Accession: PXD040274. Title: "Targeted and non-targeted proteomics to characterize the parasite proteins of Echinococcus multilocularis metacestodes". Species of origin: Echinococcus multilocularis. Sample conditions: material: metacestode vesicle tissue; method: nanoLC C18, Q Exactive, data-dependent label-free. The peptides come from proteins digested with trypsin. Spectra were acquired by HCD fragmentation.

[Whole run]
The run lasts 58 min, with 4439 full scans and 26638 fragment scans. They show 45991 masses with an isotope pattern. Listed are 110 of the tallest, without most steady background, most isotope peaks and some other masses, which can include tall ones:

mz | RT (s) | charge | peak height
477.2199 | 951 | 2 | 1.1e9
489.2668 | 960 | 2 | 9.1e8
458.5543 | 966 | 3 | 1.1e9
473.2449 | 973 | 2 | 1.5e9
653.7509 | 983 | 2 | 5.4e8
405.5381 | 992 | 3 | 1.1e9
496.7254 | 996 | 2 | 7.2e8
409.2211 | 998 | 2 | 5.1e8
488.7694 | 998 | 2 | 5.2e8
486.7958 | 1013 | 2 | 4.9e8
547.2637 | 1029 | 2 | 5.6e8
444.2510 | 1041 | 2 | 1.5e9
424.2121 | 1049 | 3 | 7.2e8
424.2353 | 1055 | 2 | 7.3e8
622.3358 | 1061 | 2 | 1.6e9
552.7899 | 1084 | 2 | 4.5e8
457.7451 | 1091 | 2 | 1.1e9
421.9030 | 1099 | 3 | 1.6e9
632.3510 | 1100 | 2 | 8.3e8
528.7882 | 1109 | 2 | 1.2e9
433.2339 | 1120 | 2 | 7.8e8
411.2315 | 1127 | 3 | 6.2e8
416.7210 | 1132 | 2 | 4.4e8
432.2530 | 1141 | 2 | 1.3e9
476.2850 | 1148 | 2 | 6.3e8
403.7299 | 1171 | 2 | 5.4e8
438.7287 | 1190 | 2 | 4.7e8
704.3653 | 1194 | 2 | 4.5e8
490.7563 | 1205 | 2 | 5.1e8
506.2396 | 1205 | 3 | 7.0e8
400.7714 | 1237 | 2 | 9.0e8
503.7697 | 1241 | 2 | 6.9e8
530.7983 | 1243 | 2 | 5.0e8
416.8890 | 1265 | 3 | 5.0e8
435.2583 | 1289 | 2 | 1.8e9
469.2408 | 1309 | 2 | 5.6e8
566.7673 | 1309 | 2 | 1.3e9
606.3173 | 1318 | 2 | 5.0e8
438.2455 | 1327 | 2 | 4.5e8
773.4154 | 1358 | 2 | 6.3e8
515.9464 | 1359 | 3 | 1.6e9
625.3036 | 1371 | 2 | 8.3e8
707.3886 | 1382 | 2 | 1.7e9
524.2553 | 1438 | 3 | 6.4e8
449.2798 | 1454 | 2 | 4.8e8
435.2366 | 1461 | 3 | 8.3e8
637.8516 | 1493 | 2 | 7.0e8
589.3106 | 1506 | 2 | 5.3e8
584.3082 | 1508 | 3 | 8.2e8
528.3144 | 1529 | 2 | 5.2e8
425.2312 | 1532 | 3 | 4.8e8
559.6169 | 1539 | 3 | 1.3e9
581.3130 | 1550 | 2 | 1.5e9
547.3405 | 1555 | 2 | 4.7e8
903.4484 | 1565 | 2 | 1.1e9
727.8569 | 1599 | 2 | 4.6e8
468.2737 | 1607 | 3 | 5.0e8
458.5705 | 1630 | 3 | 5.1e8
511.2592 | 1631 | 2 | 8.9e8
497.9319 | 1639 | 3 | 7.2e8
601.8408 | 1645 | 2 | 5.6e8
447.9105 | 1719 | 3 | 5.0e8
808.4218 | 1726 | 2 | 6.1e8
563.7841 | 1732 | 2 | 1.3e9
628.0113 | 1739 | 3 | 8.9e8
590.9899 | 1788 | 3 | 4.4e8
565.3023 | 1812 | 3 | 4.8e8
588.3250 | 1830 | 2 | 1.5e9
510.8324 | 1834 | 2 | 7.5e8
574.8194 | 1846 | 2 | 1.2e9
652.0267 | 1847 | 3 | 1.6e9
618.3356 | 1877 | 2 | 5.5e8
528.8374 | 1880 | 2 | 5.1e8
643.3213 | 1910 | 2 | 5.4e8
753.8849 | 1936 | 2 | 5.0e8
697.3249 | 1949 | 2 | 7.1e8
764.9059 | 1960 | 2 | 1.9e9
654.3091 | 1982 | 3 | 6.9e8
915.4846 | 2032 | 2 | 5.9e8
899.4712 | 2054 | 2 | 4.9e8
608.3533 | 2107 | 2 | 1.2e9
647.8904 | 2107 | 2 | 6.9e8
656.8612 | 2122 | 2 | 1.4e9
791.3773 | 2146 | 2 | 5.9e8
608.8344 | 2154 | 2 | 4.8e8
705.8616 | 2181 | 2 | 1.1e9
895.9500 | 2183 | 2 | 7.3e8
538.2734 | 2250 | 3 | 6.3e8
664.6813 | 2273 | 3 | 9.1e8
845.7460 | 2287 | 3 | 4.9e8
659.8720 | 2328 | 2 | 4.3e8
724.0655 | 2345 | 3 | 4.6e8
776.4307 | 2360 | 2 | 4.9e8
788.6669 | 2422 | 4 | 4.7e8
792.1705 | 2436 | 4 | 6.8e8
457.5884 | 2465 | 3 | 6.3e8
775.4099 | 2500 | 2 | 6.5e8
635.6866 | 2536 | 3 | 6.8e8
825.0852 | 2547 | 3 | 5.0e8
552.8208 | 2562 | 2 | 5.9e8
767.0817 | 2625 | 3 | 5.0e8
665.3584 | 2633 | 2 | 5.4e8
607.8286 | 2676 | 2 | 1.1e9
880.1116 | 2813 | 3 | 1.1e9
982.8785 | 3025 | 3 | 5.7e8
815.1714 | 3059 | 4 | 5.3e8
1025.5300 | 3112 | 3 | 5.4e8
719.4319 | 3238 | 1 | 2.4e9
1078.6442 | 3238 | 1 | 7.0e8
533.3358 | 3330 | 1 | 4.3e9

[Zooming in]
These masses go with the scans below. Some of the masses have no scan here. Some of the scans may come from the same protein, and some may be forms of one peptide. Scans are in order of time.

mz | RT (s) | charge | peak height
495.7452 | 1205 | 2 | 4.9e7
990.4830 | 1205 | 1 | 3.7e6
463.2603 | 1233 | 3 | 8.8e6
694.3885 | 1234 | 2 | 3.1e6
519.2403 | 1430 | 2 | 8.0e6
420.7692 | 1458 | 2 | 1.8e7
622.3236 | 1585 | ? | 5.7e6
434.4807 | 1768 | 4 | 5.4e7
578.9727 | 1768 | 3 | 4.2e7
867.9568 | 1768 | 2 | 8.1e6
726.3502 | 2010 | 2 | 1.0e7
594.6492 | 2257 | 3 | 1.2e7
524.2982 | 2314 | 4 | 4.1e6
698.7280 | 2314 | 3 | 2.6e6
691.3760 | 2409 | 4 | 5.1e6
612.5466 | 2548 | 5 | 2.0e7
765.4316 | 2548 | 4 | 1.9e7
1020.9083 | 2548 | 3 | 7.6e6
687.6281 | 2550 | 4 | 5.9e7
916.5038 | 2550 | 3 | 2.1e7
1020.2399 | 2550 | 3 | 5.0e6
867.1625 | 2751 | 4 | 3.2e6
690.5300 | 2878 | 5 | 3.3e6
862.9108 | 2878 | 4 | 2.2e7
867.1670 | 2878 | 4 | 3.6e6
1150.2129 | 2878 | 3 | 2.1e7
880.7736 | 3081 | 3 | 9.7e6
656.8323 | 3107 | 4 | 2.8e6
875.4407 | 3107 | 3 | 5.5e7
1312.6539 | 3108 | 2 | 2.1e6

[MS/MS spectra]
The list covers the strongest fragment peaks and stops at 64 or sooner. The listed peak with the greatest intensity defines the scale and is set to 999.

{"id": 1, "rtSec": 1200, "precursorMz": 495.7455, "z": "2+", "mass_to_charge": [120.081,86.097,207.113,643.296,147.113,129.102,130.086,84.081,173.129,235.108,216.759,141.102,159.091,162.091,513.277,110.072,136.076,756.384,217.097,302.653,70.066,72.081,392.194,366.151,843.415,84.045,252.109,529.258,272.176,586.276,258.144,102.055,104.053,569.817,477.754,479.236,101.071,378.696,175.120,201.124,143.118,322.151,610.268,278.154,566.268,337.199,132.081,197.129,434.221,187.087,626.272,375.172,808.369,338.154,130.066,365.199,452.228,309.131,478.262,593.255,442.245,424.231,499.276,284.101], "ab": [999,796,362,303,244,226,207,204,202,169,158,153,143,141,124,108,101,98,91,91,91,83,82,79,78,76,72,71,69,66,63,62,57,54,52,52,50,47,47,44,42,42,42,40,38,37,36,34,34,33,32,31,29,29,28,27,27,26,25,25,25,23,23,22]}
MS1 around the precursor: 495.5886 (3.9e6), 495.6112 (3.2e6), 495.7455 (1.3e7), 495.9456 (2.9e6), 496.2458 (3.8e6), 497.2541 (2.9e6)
Best candidate: FSLGGHNMK [99%]
What each peak is: 84.081 -> imm. K-NH3, 86.097 -> imm. L/I, 104.053 -> imm. M, 110.072 -> imm. H, 120.081 -> imm. F, 129.102 -> y1-H2O, 130.086 -> y1-NH3, 147.113 -> y1, 173.129 -> internal-SL-CO, 201.124 -> internal-SL, 207.113 -> a2, 217.097 -> b2-H2O, 235.108 -> b2, 252.109 -> internal-HN, 258.144 -> internal-SLG, 278.154 -> y2, 309.131 -> internal-GHN, 322.151 -> y6(2+), 366.151 -> internal-GGHN, 375.172 -> y3-NH3, 378.696 -> y7(2+), 392.194 -> y3, 529.258 -> y4, 586.276 -> y5, 626.272 -> y6-NH3, 643.296 -> y6, 756.384 -> y7, 843.415 -> y8

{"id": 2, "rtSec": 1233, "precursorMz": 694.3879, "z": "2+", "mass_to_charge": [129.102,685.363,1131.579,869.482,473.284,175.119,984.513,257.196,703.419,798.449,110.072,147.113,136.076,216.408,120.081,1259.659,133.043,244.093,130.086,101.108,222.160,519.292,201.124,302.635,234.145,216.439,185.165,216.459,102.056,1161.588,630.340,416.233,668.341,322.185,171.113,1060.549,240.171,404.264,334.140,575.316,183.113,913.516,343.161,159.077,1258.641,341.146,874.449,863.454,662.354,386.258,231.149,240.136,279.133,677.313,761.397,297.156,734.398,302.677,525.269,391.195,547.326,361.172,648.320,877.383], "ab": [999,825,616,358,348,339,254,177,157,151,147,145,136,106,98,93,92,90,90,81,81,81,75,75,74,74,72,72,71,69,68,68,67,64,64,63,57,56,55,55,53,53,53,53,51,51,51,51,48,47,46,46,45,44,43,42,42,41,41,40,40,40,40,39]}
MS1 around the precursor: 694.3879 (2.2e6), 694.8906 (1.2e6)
Best candidate: KKFDAIPDQVAR [99%]
What each peak is: 101.108 -> a1, 120.081 -> imm. F, 171.113 -> internal-VA, 175.119 -> y1, 240.171 -> b2-NH3, 244.093 -> internal-DQ, 257.196 -> b2, 334.140 -> internal-FDA, 341.146 -> internal-PDQ, 343.161 -> internal-DQV, 386.258 -> b3-H2O, 391.195 -> internal-KFD, 404.264 -> b3, 473.284 -> y4, 519.292 -> b4, 630.340 -> y11(2+), 668.341 -> y6-NH3, 685.363 -> y6, 703.419 -> b6, 798.449 -> y7, 869.482 -> y8, 984.513 -> y9, 1131.579 -> y10, 1259.659 -> y11

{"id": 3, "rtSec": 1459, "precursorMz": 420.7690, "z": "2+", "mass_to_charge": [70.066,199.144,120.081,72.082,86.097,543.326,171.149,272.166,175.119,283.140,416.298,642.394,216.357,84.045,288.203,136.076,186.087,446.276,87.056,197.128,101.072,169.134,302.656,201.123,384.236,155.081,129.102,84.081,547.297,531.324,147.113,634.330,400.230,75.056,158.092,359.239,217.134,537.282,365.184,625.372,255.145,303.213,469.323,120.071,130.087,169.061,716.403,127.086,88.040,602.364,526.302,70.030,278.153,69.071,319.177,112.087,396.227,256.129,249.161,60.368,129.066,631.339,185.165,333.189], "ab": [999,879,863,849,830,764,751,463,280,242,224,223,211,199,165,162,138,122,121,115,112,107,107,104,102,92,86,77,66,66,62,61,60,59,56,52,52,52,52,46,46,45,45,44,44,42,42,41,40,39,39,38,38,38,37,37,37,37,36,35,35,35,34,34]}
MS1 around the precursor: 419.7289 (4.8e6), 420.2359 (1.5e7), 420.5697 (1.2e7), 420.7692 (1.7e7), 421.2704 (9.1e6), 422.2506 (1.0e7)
Best candidate: VVVPSALR [99%]
What each peak is: 70.066 -> imm. P, 72.082 -> imm. V, 86.097 -> imm. L/I, 112.087 -> imm. R-NH3, 158.092 -> y1-NH3, 169.134 -> internal-VP-CO, 171.149 -> a2, 175.119 -> y1, 197.128 -> internal-VP, 199.144 -> b2, 256.129 -> internal-PSA, 272.166 -> y5(2+), 288.203 -> y2, 359.239 -> y3, 446.276 -> y4, 526.302 -> y5-NH3, 543.326 -> y5, 625.372 -> y6-NH3, 642.394 -> y6
Likely interfering peptide: FPGQLNADLRK [z=3] - 147.113 -> y1, 303.213 -> y2, 416.298 -> y3, 531.324 -> y4, 602.364 -> y5, 716.403 -> y6

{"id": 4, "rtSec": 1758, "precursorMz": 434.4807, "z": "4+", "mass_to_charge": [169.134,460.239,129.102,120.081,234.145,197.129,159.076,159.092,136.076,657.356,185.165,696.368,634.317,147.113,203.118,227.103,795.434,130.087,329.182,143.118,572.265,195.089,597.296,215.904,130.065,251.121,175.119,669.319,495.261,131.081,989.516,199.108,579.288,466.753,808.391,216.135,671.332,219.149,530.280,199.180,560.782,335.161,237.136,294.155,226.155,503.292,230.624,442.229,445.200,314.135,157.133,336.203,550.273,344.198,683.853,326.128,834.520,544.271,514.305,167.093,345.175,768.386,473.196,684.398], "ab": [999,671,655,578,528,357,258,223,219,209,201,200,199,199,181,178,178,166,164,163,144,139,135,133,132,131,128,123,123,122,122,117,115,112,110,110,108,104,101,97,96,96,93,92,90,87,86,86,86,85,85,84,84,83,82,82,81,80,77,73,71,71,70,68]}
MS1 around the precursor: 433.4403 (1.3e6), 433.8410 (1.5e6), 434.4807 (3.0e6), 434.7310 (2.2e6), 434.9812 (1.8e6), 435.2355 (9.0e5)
Best candidate: TGIPVFMGHVVHPESK [99%]
What each peak is: 120.081 -> imm. F, 129.102 -> y1-H2O, 130.087 -> y1-NH3, 131.081 -> a2, 147.113 -> y1, 159.076 -> b2, 216.135 -> y2-H2O, 230.624 -> y4(2+), 234.145 -> y2, 294.155 -> internal-GHV, 314.135 -> internal-PES, 326.128 -> internal-MGH, 336.203 -> internal-HVV, 344.198 -> internal-PVF, 345.175 -> y3-H2O, 442.229 -> y4-H2O, 460.239 -> y4, 466.753 -> y8(2+), 473.196 -> internal-FMGH, 495.261 -> y9(2+), 560.782 -> y10(2+), 579.288 -> y5-H2O, 597.296 -> y5, 634.317 -> y11(2+), 669.319 -> internal-PVFMGH, 683.853 -> y12(2+), 696.368 -> y6, 795.434 -> y7, 989.516 -> y9

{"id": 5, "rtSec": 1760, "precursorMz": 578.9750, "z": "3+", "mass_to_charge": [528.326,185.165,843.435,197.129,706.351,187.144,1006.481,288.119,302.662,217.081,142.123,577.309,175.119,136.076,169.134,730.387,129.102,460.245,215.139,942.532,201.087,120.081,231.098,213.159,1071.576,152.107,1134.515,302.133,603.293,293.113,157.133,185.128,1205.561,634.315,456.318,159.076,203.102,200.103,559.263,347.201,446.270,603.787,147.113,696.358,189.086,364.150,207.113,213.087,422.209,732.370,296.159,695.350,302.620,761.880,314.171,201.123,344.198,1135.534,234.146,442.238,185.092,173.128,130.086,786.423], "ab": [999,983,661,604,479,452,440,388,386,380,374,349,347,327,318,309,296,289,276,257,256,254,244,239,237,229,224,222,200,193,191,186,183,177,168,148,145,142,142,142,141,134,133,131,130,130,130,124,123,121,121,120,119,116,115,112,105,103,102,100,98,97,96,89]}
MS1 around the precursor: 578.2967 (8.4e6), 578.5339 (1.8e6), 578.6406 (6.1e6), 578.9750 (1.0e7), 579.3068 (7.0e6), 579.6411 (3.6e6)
The same neutral mass as scan 4, in a different charge state and at about the same time. Shared peaks include that scan's b2, y1, y2, y4, y6 and y11(2+).
Best candidate: TGIPVFMGHVVHPESK [90%]
What each peak is: 120.081 -> imm. F, 129.102 -> y1-H2O, 130.086 -> y1-NH3, 147.113 -> y1, 159.076 -> b2, 234.146 -> y2, 442.238 -> y4-H2O, 460.245 -> y4, 634.315 -> y11(2+), 696.358 -> y6, 732.370 -> y13(2+)

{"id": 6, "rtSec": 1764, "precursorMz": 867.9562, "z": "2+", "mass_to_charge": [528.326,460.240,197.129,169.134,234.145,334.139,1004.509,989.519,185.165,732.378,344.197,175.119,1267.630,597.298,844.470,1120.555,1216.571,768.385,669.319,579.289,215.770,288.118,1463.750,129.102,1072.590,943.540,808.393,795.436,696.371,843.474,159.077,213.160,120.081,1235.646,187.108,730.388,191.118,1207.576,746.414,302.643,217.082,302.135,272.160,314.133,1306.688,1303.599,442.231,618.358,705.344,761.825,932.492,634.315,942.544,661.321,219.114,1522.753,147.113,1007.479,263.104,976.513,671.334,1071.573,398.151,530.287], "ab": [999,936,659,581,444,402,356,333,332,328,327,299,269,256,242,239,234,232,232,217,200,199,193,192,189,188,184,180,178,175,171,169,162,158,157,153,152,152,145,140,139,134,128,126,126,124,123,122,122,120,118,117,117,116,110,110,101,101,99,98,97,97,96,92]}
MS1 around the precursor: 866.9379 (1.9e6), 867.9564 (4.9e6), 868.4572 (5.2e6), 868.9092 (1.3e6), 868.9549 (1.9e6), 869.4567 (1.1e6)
Same neutral mass as scan 4, in a different charge state and at about the same time. Recurring here: that scan's y1, y2, y4, y5, y6, y7, y9 and y11(2+).
Best candidate: TGIPVFMGHVVHPESK [99%]
What each peak is: 120.081 -> imm. F, 129.102 -> y1-H2O, 147.113 -> y1, 159.077 -> b2, 234.145 -> y2, 272.160 -> b3, 314.133 -> internal-PES, 344.197 -> internal-PVF, 442.231 -> y4-H2O, 460.240 -> y4, 579.289 -> y5-H2O, 597.298 -> y5, 634.315 -> y11(2+), 669.319 -> internal-PVFMGH, 696.371 -> y6, 732.378 -> y13(2+), 795.436 -> y7, 932.492 -> y8, 989.519 -> y9, 1120.555 -> y10, 1267.630 -> y11, 1463.750 -> y13

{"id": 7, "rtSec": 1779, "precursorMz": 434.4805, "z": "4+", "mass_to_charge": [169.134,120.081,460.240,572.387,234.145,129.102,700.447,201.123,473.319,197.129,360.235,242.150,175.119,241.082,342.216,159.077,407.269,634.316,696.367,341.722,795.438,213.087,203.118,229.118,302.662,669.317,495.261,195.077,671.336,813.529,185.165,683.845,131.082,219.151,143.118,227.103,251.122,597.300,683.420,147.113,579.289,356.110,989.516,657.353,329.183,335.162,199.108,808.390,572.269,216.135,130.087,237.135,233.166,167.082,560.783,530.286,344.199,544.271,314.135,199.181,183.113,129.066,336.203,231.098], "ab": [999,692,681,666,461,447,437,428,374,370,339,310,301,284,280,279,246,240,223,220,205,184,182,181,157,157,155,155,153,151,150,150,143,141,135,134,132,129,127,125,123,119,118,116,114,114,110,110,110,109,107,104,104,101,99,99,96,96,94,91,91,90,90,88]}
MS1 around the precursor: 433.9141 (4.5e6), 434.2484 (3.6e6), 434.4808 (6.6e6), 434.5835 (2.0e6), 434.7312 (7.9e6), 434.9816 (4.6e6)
Same precursor as scan 4 and at about the same time. Recurring here: scan 4's y5, y6, y7, y9, y9(2+), y10(2+), y11(2+) and y12(2+).
Best candidate: TGIPVFMGHVVHPESK [99%]
What each peak is: 120.081 -> imm. F, 129.102 -> y1-H2O, 130.087 -> y1-NH3, 131.082 -> a2, 147.113 -> y1, 159.077 -> b2, 216.135 -> y2-H2O, 234.145 -> y2, 314.135 -> internal-PES, 336.203 -> internal-HVV, 344.199 -> internal-PVF, 460.240 -> y4, 495.261 -> y9(2+), 560.783 -> y10(2+), 579.289 -> y5-H2O, 597.300 -> y5, 634.316 -> y11(2+), 669.317 -> internal-PVFMGH, 683.845 -> y12(2+), 696.367 -> y6, 795.438 -> y7, 989.516 -> y9

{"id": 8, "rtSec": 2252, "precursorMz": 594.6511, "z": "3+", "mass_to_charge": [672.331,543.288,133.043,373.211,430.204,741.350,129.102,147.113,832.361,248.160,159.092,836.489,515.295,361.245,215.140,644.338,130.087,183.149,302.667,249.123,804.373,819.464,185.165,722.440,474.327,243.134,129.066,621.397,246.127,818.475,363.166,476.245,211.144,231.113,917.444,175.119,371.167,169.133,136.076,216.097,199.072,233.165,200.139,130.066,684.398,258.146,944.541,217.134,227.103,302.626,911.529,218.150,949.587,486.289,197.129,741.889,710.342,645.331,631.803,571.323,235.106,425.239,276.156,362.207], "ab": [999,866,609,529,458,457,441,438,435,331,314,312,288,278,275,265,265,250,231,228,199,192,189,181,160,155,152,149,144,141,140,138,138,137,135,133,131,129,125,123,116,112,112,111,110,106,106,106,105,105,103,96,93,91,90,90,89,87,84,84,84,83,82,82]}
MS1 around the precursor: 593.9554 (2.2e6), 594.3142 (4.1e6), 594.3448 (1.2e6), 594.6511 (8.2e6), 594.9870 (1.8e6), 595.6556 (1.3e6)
Best candidate: RSEGLEC[Carbamidomethyl]LNTFLLTK with an M+1 precursor [90%]
What each peak is: 129.102 -> y1-H2O, 130.087 -> y1-NH3, 133.043 -> imm. C(cam), 147.113 -> y1, 248.160 -> y2, 361.245 -> y3, 362.207 -> internal-TFL, 363.166 -> internal-NTF, 430.204 -> b4, 474.327 -> y4, 515.295 -> a5, 543.288 -> b5, 621.397 -> y5, 644.338 -> a6, 672.331 -> b6, 722.440 -> y6, 818.475 -> y7-H2O, 819.464 -> y7-NH3, 832.361 -> b7, 836.489 -> y7

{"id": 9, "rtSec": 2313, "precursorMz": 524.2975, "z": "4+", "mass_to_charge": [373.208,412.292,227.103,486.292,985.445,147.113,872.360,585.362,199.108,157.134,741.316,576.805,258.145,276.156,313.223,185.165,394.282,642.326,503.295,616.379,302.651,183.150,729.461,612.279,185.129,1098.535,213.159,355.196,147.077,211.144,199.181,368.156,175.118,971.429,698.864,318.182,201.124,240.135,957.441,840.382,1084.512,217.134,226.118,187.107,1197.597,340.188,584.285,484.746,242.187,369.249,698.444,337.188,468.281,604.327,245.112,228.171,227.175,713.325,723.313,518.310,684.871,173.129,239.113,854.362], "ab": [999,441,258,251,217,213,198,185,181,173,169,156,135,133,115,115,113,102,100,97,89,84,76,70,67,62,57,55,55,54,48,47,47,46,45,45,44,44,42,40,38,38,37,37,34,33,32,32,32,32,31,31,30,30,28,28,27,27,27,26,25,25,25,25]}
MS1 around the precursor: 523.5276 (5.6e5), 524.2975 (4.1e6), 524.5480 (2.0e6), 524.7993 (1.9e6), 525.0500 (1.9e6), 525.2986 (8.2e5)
Best candidate: ALKVPFETHEMLIVLPEK [99%]
What each peak is: 147.113 -> y1, 157.134 -> a2, 183.150 -> internal-LP-CO, 185.129 -> b2, 185.165 -> internal-IV-CO, 187.107 -> y3(2+), 199.108 -> internal-PE-CO, 199.181 -> internal-LI-CO, 211.144 -> internal-LP, 213.159 -> internal-IV, 227.103 -> internal-PE, 227.175 -> internal-LI, 228.171 -> internal-KV, 239.113 -> internal-TH, 242.187 -> internal-LK, 258.145 -> y2-H2O, 276.156 -> y2, 313.223 -> b3, 340.188 -> internal-LPE, 355.196 -> y3-H2O, 368.156 -> internal-ETH, 373.208 -> y3, 394.282 -> b4-H2O, 412.292 -> b4, 468.281 -> y4-H2O, 486.292 -> y4, 576.805 -> b10(2+), 585.362 -> y5, 612.279 -> internal-PFETH, 642.326 -> b11(2+), 698.444 -> y6, 698.864 -> b12(2+), 741.316 -> internal-PFETHE

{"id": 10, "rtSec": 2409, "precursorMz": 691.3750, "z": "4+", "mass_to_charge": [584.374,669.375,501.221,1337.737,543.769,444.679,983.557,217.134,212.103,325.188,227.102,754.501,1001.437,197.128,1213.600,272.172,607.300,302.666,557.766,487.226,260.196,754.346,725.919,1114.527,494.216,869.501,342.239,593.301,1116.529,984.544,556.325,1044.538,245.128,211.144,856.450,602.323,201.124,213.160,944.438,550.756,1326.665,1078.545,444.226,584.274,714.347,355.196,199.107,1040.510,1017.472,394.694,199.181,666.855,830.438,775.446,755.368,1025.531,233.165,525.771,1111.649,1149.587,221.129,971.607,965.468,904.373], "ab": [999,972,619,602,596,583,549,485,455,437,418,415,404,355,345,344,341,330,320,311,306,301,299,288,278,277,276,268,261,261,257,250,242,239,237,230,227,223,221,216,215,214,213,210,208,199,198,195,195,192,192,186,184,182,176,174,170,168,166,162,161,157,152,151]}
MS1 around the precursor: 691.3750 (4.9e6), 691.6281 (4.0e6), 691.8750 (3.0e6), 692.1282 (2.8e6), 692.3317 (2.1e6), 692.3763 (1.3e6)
Best candidate: VPFETHEM[Oxidation]LIVLPEKNDGLPNLLK [90%]
What each peak is: 197.128 -> b2, 260.196 -> y2, 325.188 -> internal-LPN, 355.196 -> internal-PEK, 494.216 -> b8(2+), 550.756 -> b9(2+), 556.325 -> y10(2+), 584.374 -> y5, 607.300 -> b10(2+), 669.375 -> y12(2+), 725.919 -> y13(2+), 775.446 -> y14(2+), 869.501 -> y8, 983.557 -> y9, 1111.649 -> y10, 1149.587 -> b10-CH4SO, 1213.600 -> b10, 1337.737 -> y12

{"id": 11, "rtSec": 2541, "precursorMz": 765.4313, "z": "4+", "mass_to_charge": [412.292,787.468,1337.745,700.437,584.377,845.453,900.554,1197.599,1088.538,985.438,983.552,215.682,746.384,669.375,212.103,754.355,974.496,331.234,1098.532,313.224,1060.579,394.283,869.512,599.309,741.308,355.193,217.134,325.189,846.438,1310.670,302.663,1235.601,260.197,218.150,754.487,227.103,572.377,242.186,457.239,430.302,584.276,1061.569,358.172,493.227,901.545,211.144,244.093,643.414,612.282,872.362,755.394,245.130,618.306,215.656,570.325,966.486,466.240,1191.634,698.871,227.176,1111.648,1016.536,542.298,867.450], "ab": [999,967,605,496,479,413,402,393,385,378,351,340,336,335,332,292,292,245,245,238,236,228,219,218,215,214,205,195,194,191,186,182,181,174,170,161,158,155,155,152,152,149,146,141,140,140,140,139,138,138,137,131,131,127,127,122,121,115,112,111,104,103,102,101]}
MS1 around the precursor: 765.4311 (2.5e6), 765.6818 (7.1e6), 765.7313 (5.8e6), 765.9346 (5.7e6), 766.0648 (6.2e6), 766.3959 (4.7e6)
Compared with scan 9, the neutral mass is about 964.54 Da heavier. Recurring here: that scan's b3, b4 and b12(2+). Shifted by that mass, divided by the ion's charge: that scan's y1 to 1111.648 (y10 here), y3 to 1337.745 (y12 here), y3(2+) to 669.375 (y12(2+) here).
Best candidate: ALKVPFETHEMLIVLPEKNDGLPNLLK [90%]
What each peak is: 242.186 -> y2-H2O, 260.197 -> y2, 313.224 -> b3, 325.189 -> internal-LPN, 358.172 -> internal-KND, 394.283 -> b4-H2O, 412.292 -> b4, 584.377 -> y5, 612.282 -> internal-PFETH, 669.375 -> y12(2+), 698.871 -> b12(2+), 754.487 -> y7, 869.512 -> y8, 983.552 -> y9, 1111.648 -> y10, 1337.745 -> y12
Likely interfering peptide: KGDQLGFVENFC[Carbamidomethyl]LSGAAAVIAK [z=3] - 218.150 -> y2, 331.234 -> y3, 430.302 -> y4, 572.377 -> y6, 643.414 -> y7, 700.437 -> y8, 746.384 -> b7, 787.468 -> y9, 845.453 -> b8, 900.554 -> y10, 974.496 -> b9, 1060.579 -> y11, 1088.538 -> b10, 1235.601 -> b11

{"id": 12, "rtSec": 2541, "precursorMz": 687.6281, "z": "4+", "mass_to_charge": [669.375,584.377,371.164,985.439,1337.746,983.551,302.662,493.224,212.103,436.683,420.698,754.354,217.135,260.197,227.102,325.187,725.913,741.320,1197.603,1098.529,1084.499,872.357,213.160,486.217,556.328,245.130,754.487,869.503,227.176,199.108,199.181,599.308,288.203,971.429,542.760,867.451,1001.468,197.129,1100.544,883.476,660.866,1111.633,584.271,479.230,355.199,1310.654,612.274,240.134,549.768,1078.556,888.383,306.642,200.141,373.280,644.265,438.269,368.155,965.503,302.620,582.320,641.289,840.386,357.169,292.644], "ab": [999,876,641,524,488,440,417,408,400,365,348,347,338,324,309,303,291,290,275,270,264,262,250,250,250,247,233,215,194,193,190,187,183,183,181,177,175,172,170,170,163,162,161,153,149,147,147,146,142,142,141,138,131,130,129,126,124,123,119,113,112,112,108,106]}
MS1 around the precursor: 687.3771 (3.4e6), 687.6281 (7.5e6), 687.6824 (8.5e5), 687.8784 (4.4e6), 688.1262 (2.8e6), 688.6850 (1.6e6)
Best candidate: VPFETHEMLIVLPEKNDGLPNLLK with an M+1 precursor [99%]
What each peak is: 197.129 -> b2, 199.108 -> internal-PE-CO, 199.181 -> internal-LI-CO, 212.103 -> internal-PN, 213.160 -> internal-IV, 217.135 -> internal-PF-CO, 227.102 -> internal-PE, 227.176 -> internal-LI, 245.130 -> internal-PF, 260.197 -> y2, 325.187 -> internal-LPN, 355.199 -> internal-PEK, 368.155 -> internal-ETH, 373.280 -> y3, 420.698 -> b7(2+), 438.269 -> internal-LPNL, 486.217 -> b8(2+), 542.760 -> b9(2+), 556.328 -> y10(2+), 584.271 -> internal-PEKND, 584.377 -> y5, 599.308 -> b10(2+), 612.274 -> internal-PFETH, 641.289 -> internal-PEKNDG, 660.866 -> y12-NH3(2+), 669.375 -> y12(2+), 725.913 -> y13(2+), 741.320 -> internal-PFETHE, 754.487 -> y7, 840.386 -> b7, 867.451 -> b23(3+), 869.503 -> y8, 971.429 -> b8, 983.551 -> y9, 1084.499 -> b9, 1111.633 -> y10, 1197.603 -> b10, 1337.746 -> y12

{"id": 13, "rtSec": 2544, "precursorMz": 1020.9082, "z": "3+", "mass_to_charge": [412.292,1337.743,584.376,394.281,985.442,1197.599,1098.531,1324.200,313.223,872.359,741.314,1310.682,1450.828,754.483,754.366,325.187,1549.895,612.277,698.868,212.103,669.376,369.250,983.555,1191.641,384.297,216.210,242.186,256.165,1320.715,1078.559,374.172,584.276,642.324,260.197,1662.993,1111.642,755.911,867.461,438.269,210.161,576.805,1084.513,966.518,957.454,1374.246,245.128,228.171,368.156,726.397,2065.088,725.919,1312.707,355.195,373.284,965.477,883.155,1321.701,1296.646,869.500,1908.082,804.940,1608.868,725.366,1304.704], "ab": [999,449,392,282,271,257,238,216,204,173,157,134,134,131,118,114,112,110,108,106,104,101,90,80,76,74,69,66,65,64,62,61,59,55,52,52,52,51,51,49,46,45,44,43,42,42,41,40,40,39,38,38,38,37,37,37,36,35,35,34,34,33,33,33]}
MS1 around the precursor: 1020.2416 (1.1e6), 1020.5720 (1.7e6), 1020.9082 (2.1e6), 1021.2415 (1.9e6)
Best candidate: ALKVPFETHEMLIVLPEKNDGLPNLLK with an M+2 precursor [99%]
What each peak is: 212.103 -> internal-PN, 228.171 -> internal-KV, 242.186 -> y2-H2O, 245.128 -> internal-PF, 260.197 -> y2, 313.223 -> b3, 325.187 -> internal-LPN, 355.195 -> internal-PEK, 368.156 -> internal-ETH, 373.284 -> y3, 374.172 -> internal-PFE, 384.297 -> a4, 394.281 -> b4-H2O, 412.292 -> b4, 438.269 -> internal-LPNL, 576.805 -> b10(2+), 584.376 -> y5, 612.277 -> internal-PFETH, 642.324 -> b11(2+), 669.376 -> y12(2+), 698.868 -> b12(2+), 725.919 -> y13(2+), 754.483 -> y7, 804.940 -> b14(2+), 869.500 -> y8, 966.518 -> y9-NH3, 983.555 -> y9, 1111.642 -> y10, 1320.715 -> y12-NH3, 1324.200 -> y23(2+), 1337.743 -> y12, 1450.828 -> y13, 1549.895 -> y14, 1608.868 -> b14, 1662.993 -> y15

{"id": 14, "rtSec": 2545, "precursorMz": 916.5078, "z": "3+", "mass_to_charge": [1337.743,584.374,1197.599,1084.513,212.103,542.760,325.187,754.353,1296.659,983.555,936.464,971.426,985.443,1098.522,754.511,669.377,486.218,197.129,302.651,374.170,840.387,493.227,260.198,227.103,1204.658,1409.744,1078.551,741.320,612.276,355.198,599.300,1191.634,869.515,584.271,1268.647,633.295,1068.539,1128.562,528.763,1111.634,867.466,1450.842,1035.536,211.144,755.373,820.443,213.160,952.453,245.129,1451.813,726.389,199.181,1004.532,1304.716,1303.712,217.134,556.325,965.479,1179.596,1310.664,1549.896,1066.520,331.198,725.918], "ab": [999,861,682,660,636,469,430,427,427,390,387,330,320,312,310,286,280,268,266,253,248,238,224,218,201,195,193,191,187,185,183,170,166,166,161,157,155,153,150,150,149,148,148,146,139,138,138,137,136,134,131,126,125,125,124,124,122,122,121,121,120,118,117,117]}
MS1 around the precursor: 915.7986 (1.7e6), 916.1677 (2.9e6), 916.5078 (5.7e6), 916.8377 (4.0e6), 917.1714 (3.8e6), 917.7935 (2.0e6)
Best candidate: VPFETHEMLIVLPEKNDGLPNLLK with an M+1 precursor [90%]
What each peak is: 197.129 -> b2, 211.144 -> internal-LP, 212.103 -> internal-PN, 213.160 -> internal-IV, 217.134 -> internal-PF-CO, 227.103 -> internal-PE, 245.129 -> internal-PF, 260.198 -> y2, 325.187 -> internal-LPN, 355.198 -> internal-PEK, 374.170 -> internal-PFE, 486.218 -> b8(2+), 542.760 -> b9(2+), 556.325 -> y10(2+), 584.271 -> internal-PEKND, 584.374 -> y5, 599.300 -> b10(2+), 612.276 -> internal-PFETH, 669.377 -> y12(2+), 725.918 -> y13(2+), 741.320 -> internal-PFETHE, 840.387 -> b7, 869.515 -> y8, 971.426 -> b8, 983.555 -> y9, 1066.520 -> b9-H2O, 1084.513 -> b9, 1111.634 -> y10, 1179.596 -> b10-H2O, 1197.599 -> b10, 1296.659 -> b11, 1337.743 -> y12, 1409.744 -> b12, 1450.842 -> y13, 1549.896 -> y14

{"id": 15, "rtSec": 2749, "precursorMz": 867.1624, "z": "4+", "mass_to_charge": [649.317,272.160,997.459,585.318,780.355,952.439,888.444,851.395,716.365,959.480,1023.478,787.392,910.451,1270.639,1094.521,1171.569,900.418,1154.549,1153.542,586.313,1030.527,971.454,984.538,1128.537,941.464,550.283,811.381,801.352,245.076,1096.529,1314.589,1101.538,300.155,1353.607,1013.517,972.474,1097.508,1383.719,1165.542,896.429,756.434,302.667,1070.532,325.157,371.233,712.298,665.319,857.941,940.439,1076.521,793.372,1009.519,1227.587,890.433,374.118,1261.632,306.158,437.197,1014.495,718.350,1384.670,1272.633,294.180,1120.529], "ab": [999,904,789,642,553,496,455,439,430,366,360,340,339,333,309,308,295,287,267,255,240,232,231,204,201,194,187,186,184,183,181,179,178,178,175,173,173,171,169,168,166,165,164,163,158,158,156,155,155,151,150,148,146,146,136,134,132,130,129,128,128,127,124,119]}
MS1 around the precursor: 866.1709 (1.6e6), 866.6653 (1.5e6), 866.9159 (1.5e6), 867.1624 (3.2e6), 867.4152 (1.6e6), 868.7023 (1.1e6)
Best candidate: SLAVSDVYHQAVIDVDEEGAEAAAATAMPM[Oxidation]MVR with an M+2 precursor [45%] or SLAVSDVYHQAVIDVDEEGAEAAAATAMPMM[Oxidation]VR with an M+2 precursor [40%]
The peaks do not settle the modification site.
What each peak is for the leading candidate: 272.160 -> b3, 325.157 -> y5(2+), 371.233 -> b4, 374.118 -> internal-DEE, 585.318 -> y5-CH4SO, 649.317 -> y5, 780.355 -> y6, 787.392 -> y7-CH4SO, 851.395 -> y7, 888.444 -> y8-CH4SO, 952.439 -> y8, 959.480 -> y9-CH4SO, 972.474 -> b9, 1014.495 -> b19(2+), 1023.478 -> y9, 1076.521 -> y10-H2O, 1094.521 -> y10, 1097.508 -> y21(2+), 1153.542 -> b11-H2O, 1154.549 -> b11-NH3, 1165.542 -> y11, 1171.569 -> b11, 1270.639 -> b12, 1383.719 -> b13

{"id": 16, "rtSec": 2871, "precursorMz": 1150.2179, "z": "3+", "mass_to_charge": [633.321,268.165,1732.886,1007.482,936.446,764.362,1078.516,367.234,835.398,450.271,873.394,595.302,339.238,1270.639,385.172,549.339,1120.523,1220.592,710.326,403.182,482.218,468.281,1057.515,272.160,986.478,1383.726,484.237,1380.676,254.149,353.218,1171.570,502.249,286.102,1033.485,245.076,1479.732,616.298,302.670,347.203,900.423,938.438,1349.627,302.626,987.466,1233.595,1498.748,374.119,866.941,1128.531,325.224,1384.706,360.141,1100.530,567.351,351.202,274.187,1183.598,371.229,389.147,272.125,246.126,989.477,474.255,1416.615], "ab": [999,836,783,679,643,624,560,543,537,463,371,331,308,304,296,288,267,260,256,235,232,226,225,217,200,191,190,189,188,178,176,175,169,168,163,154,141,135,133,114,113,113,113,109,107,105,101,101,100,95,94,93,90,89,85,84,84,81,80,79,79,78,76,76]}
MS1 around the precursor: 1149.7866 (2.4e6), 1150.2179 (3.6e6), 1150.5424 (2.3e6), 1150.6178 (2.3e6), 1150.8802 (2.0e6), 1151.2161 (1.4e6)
Best candidate: SLAVSDVYHQAVIDVDEEGAEAAAATAMPMMVR with an M+1 precursor [99%]
What each peak is: 245.076 -> internal-DE, 254.149 -> b3-H2O, 272.125 -> internal-AEA, 272.160 -> b3, 274.187 -> y2, 353.218 -> b4-H2O, 360.141 -> internal-MPM, 371.229 -> b4, 374.119 -> internal-DEE, 616.298 -> y5-NH3, 633.321 -> y5, 764.362 -> y6, 835.398 -> y7, 936.446 -> y8, 989.477 -> y9-H2O, 1007.482 -> y9, 1078.516 -> y10, 1100.530 -> b10, 1171.570 -> b11, 1220.592 -> y12, 1270.639 -> b12, 1349.627 -> y13, 1383.726 -> b13, 1498.748 -> b14

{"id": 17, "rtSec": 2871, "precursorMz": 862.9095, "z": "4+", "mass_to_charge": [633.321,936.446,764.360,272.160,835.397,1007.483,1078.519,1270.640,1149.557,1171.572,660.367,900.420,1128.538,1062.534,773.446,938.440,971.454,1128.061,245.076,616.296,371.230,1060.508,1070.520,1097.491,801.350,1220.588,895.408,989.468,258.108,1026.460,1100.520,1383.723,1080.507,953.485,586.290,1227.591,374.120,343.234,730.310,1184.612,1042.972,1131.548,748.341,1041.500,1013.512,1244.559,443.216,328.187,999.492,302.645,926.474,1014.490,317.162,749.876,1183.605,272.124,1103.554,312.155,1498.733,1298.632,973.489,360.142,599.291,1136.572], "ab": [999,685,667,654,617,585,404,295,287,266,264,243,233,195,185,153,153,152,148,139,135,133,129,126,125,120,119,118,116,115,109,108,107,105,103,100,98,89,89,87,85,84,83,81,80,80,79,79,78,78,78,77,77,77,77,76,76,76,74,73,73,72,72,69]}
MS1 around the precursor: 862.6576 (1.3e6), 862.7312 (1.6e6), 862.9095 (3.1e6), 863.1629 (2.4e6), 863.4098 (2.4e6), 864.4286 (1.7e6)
Best candidate: SLAVSDVYHQAVIDVDEEGAEAAAATAMPMMVR with an M+1 precursor [99%]
What each peak is: 245.076 -> internal-DE, 258.108 -> internal-EGA, 272.124 -> internal-AEA, 272.160 -> b3, 317.162 -> y5(2+), 328.187 -> internal-VID, 343.234 -> a4, 360.142 -> internal-MPM, 371.230 -> b4, 374.120 -> internal-DEE, 443.216 -> internal-IDVD, 586.290 -> b11(2+), 616.296 -> y5-NH3, 633.321 -> y5, 749.876 -> b14(2+), 764.360 -> y6, 835.397 -> y7, 936.446 -> y8, 989.468 -> y9-H2O, 1007.483 -> y9, 1060.508 -> y10-H2O, 1078.519 -> y10, 1131.548 -> y11-H2O, 1149.557 -> y11, 1171.572 -> b11, 1220.588 -> y12, 1270.640 -> b12, 1383.723 -> b13

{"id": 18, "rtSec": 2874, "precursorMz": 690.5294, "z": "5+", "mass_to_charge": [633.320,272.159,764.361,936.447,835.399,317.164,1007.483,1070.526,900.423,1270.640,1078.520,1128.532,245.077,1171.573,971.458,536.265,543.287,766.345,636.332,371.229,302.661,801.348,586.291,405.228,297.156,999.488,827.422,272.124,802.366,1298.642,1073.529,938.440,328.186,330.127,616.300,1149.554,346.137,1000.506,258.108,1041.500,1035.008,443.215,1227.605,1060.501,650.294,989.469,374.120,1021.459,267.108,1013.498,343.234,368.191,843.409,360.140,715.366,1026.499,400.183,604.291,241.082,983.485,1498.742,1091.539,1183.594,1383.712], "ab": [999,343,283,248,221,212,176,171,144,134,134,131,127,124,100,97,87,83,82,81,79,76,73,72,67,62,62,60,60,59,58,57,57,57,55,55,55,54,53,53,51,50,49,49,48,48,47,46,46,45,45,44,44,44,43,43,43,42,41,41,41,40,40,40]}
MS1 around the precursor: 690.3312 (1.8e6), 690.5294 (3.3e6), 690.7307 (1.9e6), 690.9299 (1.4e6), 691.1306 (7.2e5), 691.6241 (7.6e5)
Best candidate: SLAVSDVYHQAVIDVDEEGAEAAAATAMPMMVR with an M+1 precursor [90%]
What each peak is: 245.077 -> internal-DE, 258.108 -> internal-EGA, 272.124 -> internal-AEA, 272.159 -> b3, 317.164 -> y5(2+), 328.186 -> internal-VID, 330.127 -> internal-DVD, 343.234 -> a4, 360.140 -> internal-MPM, 371.229 -> b4, 374.120 -> internal-DEE, 405.228 -> y3, 443.215 -> internal-IDVD, 536.265 -> y4, 586.291 -> b11(2+), 616.300 -> y5-NH3, 633.320 -> y5, 764.361 -> y6, 835.399 -> y7, 936.447 -> y8, 989.469 -> y9-H2O, 1007.483 -> y9, 1060.501 -> y10-H2O, 1078.520 -> y10, 1149.554 -> y11, 1171.573 -> b11, 1270.640 -> b12, 1498.742 -> b14

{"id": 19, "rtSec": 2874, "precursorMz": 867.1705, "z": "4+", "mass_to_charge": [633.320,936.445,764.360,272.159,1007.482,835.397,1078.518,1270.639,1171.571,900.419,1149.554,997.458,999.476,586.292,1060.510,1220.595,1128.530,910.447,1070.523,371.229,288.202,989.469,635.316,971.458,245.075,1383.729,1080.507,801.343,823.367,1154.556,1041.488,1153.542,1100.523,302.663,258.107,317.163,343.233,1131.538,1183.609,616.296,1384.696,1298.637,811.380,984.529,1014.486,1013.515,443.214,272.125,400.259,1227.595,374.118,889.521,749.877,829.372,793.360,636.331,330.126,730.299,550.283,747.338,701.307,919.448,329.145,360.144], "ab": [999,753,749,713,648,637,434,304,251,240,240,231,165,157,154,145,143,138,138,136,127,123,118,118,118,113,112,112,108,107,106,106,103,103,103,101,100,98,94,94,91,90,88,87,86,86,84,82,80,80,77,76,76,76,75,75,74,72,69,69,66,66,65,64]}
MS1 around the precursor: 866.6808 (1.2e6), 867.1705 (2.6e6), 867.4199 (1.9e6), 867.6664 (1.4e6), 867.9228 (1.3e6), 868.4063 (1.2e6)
Best candidate: SLAVSDVYH[Oxidation]QAVIDVDEEGAEAAAATAMPMMVR with an M+2 precursor [90%]
What each peak is: 245.075 -> internal-DE, 258.107 -> internal-EGA, 272.125 -> internal-AEA, 272.159 -> b3, 317.163 -> y5(2+), 329.145 -> internal-GAEA, 330.126 -> internal-DVD, 343.233 -> a4, 371.229 -> b4, 374.118 -> internal-DEE, 443.214 -> internal-IDVD, 616.296 -> y5-NH3, 633.320 -> y5, 747.338 -> y6-NH3, 764.360 -> y6, 835.397 -> y7, 936.445 -> y8, 989.469 -> y9-H2O, 1007.482 -> y9, 1060.510 -> y10-H2O, 1078.518 -> y10, 1131.538 -> y11-H2O, 1149.554 -> y11, 1220.595 -> y12

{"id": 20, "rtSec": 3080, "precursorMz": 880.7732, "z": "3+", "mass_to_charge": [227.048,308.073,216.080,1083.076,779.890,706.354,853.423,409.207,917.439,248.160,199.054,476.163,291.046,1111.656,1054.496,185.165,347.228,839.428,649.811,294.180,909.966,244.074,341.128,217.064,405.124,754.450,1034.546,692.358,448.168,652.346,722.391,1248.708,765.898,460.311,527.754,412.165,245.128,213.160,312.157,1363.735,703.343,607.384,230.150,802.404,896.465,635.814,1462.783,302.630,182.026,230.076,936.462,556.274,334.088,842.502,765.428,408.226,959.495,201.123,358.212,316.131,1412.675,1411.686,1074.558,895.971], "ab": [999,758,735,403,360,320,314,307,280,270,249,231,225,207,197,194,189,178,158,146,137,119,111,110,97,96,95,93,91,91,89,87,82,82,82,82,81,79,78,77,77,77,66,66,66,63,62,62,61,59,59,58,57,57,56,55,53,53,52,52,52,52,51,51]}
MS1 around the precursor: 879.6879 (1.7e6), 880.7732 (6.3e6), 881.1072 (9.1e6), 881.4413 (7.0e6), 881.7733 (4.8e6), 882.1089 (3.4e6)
Best candidate: C[Carbamidomethyl]M[Oxidation]PAPPVDFFVDHPFIFFIVTK [99%]
What each peak is: 230.150 -> y2-H2O, 244.074 -> b2-CH4SO, 248.160 -> y2, 294.180 -> internal-PPV, 308.073 -> b2, 312.157 -> internal-PVD, 316.131 -> internal-M[Oxidation]PA, 341.128 -> b3-CH4SO, 347.228 -> y3, 358.212 -> internal-PFI, 405.124 -> b3, 408.226 -> internal-FIF, 409.207 -> internal-PPVD, 412.165 -> b4-CH4SO, 448.168 -> a4, 460.311 -> y4, 476.163 -> b4, 556.274 -> internal-PPVDF, 607.384 -> y5, 652.346 -> internal-PFIFF, 703.343 -> internal-PPVDFF, 754.450 -> y6, 765.428 -> internal-PFIFFI, 1034.546 -> y17(2+), 1074.558 -> y18-NH3(2+), 1083.076 -> y18(2+), 1111.656 -> y9, 1248.708 -> y10, 1363.735 -> y11

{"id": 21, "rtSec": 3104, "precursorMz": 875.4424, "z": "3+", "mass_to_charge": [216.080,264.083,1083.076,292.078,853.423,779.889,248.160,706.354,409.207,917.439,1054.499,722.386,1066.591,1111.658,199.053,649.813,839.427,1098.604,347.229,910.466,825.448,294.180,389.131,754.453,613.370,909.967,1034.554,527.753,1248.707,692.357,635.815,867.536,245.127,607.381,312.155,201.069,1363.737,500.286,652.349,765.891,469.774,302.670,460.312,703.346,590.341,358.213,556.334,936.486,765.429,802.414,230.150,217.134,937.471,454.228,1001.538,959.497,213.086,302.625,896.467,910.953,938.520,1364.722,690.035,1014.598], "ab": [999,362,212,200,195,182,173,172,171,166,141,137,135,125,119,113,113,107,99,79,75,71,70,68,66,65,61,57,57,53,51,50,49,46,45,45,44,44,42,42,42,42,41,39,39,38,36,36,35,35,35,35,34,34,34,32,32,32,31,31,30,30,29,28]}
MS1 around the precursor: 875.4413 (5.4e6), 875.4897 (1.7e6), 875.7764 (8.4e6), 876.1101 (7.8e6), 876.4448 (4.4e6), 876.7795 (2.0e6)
Relative to scan 20, this peptide measures about 15.99 Da lighter. Shared peaks include that scan's y4, y5, y6, y9, y10, y11, y17(2+) and y18(2+). Moved by the same mass: scan 20's b2 to 292.078, b3 to 389.131.
Best candidate: C[Carbamidomethyl]MPAPPVDFFVDHPFIFFIVTK [99%]
What each peak is: 230.150 -> y2-H2O, 248.160 -> y2, 264.083 -> a2, 292.078 -> b2, 294.180 -> internal-PPV, 312.155 -> internal-PVD, 347.229 -> y3, 358.213 -> internal-PFI, 389.131 -> b3, 409.207 -> internal-PPVD, 460.312 -> y4, 556.334 -> y9(2+), 607.381 -> y5, 652.349 -> internal-PFIFF, 703.346 -> internal-PPVDFF, 754.453 -> y6, 765.429 -> internal-PFIFFI, 867.536 -> y7, 936.486 -> y15(2+), 1014.598 -> y8, 1034.554 -> y17(2+), 1083.076 -> y18(2+), 1111.658 -> y9, 1248.707 -> y10, 1363.737 -> y11

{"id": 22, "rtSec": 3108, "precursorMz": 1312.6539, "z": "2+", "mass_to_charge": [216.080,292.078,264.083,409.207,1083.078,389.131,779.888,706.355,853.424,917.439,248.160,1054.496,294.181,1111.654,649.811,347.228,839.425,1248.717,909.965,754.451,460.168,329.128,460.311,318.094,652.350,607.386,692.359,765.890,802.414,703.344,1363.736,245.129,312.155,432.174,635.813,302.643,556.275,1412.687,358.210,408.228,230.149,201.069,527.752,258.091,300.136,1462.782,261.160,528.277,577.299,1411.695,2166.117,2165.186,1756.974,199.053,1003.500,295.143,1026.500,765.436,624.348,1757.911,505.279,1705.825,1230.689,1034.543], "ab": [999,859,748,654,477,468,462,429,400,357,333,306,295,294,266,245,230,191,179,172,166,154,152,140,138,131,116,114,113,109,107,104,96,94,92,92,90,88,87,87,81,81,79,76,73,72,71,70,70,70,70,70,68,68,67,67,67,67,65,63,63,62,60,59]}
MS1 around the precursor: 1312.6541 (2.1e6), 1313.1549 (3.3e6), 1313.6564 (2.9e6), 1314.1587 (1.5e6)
Same neutral mass as scan 21, in a different charge state and at about the same time. Shared peaks include that scan's y4, y5, y6, y9, y10, y11, y17(2+) and y18(2+).
Best candidate: C[Carbamidomethyl]MPAPPVDFFVDHPFIFFIVTK [99%]
What each peak is: 230.149 -> y2-H2O, 248.160 -> y2, 264.083 -> a2, 292.078 -> b2, 294.181 -> internal-PPV, 300.136 -> internal-MPA, 312.155 -> internal-PVD, 347.228 -> y3, 358.210 -> internal-PFI, 389.131 -> b3, 408.228 -> internal-FIF, 409.207 -> internal-PPVD, 432.174 -> a4, 460.168 -> b4, 460.311 -> y4, 505.279 -> internal-PFIF, 556.275 -> internal-PPVDF, 577.299 -> internal-PAPPVD, 607.386 -> y5, 652.350 -> internal-PFIFF, 703.344 -> internal-PPVDFF, 754.451 -> y6, 765.436 -> internal-PFIFFI, 1034.543 -> y17(2+), 1083.078 -> y18(2+), 1111.654 -> y9, 1230.689 -> y10-H2O, 1248.717 -> y10, 1363.736 -> y11

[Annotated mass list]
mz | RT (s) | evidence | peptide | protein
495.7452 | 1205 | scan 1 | FSLGGHNMK | serp1
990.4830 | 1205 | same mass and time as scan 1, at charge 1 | FSLGGHNMK | serp1
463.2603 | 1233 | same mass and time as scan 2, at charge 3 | KKFDAIPDQVAR | Large ribosomal subunit protein uL13 (A0A068XX88)
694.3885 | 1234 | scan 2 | KKFDAIPDQVAR | Large ribosomal subunit protein uL13 (A0A068XX88)
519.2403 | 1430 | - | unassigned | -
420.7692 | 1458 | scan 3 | VVVPSALR | Large ribosomal subunit protein uL13 (A0A068XX88)
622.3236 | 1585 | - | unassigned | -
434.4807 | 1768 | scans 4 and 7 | TGIPVFMGHVVHPESK | serp1
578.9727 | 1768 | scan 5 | TGIPVFMGHVVHPESK | serp1
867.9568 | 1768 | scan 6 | TGIPVFMGHVVHPESK | serp1
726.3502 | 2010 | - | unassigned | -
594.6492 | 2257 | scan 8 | RSEGLEC[Carbamidomethyl]LNTFLLTK with an M+1 precursor | Elongation factor 1 beta (A0A068YBB9)
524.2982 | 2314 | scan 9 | ALKVPFETHEMLIVLPEK | serp1
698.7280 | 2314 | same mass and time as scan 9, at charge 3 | ALKVPFETHEMLIVLPEK | serp1
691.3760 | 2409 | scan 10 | VPFETHEM[Oxidation]LIVLPEKNDGLPNLLK | serp1
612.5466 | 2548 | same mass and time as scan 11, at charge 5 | ALKVPFETHEMLIVLPEKNDGLPNLLK | serp1
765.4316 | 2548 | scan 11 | ALKVPFETHEMLIVLPEKNDGLPNLLK | serp1
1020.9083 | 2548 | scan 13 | ALKVPFETHEMLIVLPEKNDGLPNLLK with an M+2 precursor | serp1
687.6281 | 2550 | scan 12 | VPFETHEMLIVLPEKNDGLPNLLK with an M+1 precursor | serp1
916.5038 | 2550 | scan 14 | VPFETHEMLIVLPEKNDGLPNLLK with an M+1 precursor | serp1
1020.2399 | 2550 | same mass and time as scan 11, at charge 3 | ALKVPFETHEMLIVLPEKNDGLPNLLK | serp1
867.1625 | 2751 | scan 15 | SLAVSDVYHQAVIDVDEEGAEAAAATAMPM[Oxidation]MVR with an M+2 precursor (site uncertain) | serp1
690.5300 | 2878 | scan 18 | SLAVSDVYHQAVIDVDEEGAEAAAATAMPMMVR with an M+1 precursor | serp1
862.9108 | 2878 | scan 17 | SLAVSDVYHQAVIDVDEEGAEAAAATAMPMMVR with an M+1 precursor | serp1
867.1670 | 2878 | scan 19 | SLAVSDVYH[Oxidation]QAVIDVDEEGAEAAAATAMPMMVR with an M+2 precursor | serp1
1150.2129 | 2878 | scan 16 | SLAVSDVYHQAVIDVDEEGAEAAAATAMPMMVR with an M+1 precursor | serp1
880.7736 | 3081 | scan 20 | C[Carbamidomethyl]M[Oxidation]PAPPVDFFVDHPFIFFIVTK | serp1
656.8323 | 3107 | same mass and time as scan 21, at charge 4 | C[Carbamidomethyl]MPAPPVDFFVDHPFIFFIVTK | serp1
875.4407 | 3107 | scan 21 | C[Carbamidomethyl]MPAPPVDFFVDHPFIFFIVTK | serp1
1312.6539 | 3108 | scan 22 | C[Carbamidomethyl]MPAPPVDFFVDHPFIFFIVTK | serp1

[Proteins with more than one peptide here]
- Scans 1, 4, 5, 6, 7, 9, 10, 11, 12, 13, 14, 15, 16, 17, 18, 19, 20, 21 and 22: 7 peptides of Serine protease inhibitor (serp1, Q8WT41). These scans cover residues 219-245, 275-283 and 312-382 of its 382 residues.
- Scans 2 and 3: 2 peptides of Large ribosomal subunit protein uL13 (EmuJ_000423900, A0A068XX88). These scans cover residues 119-126 and 172-183 of its 202 residues.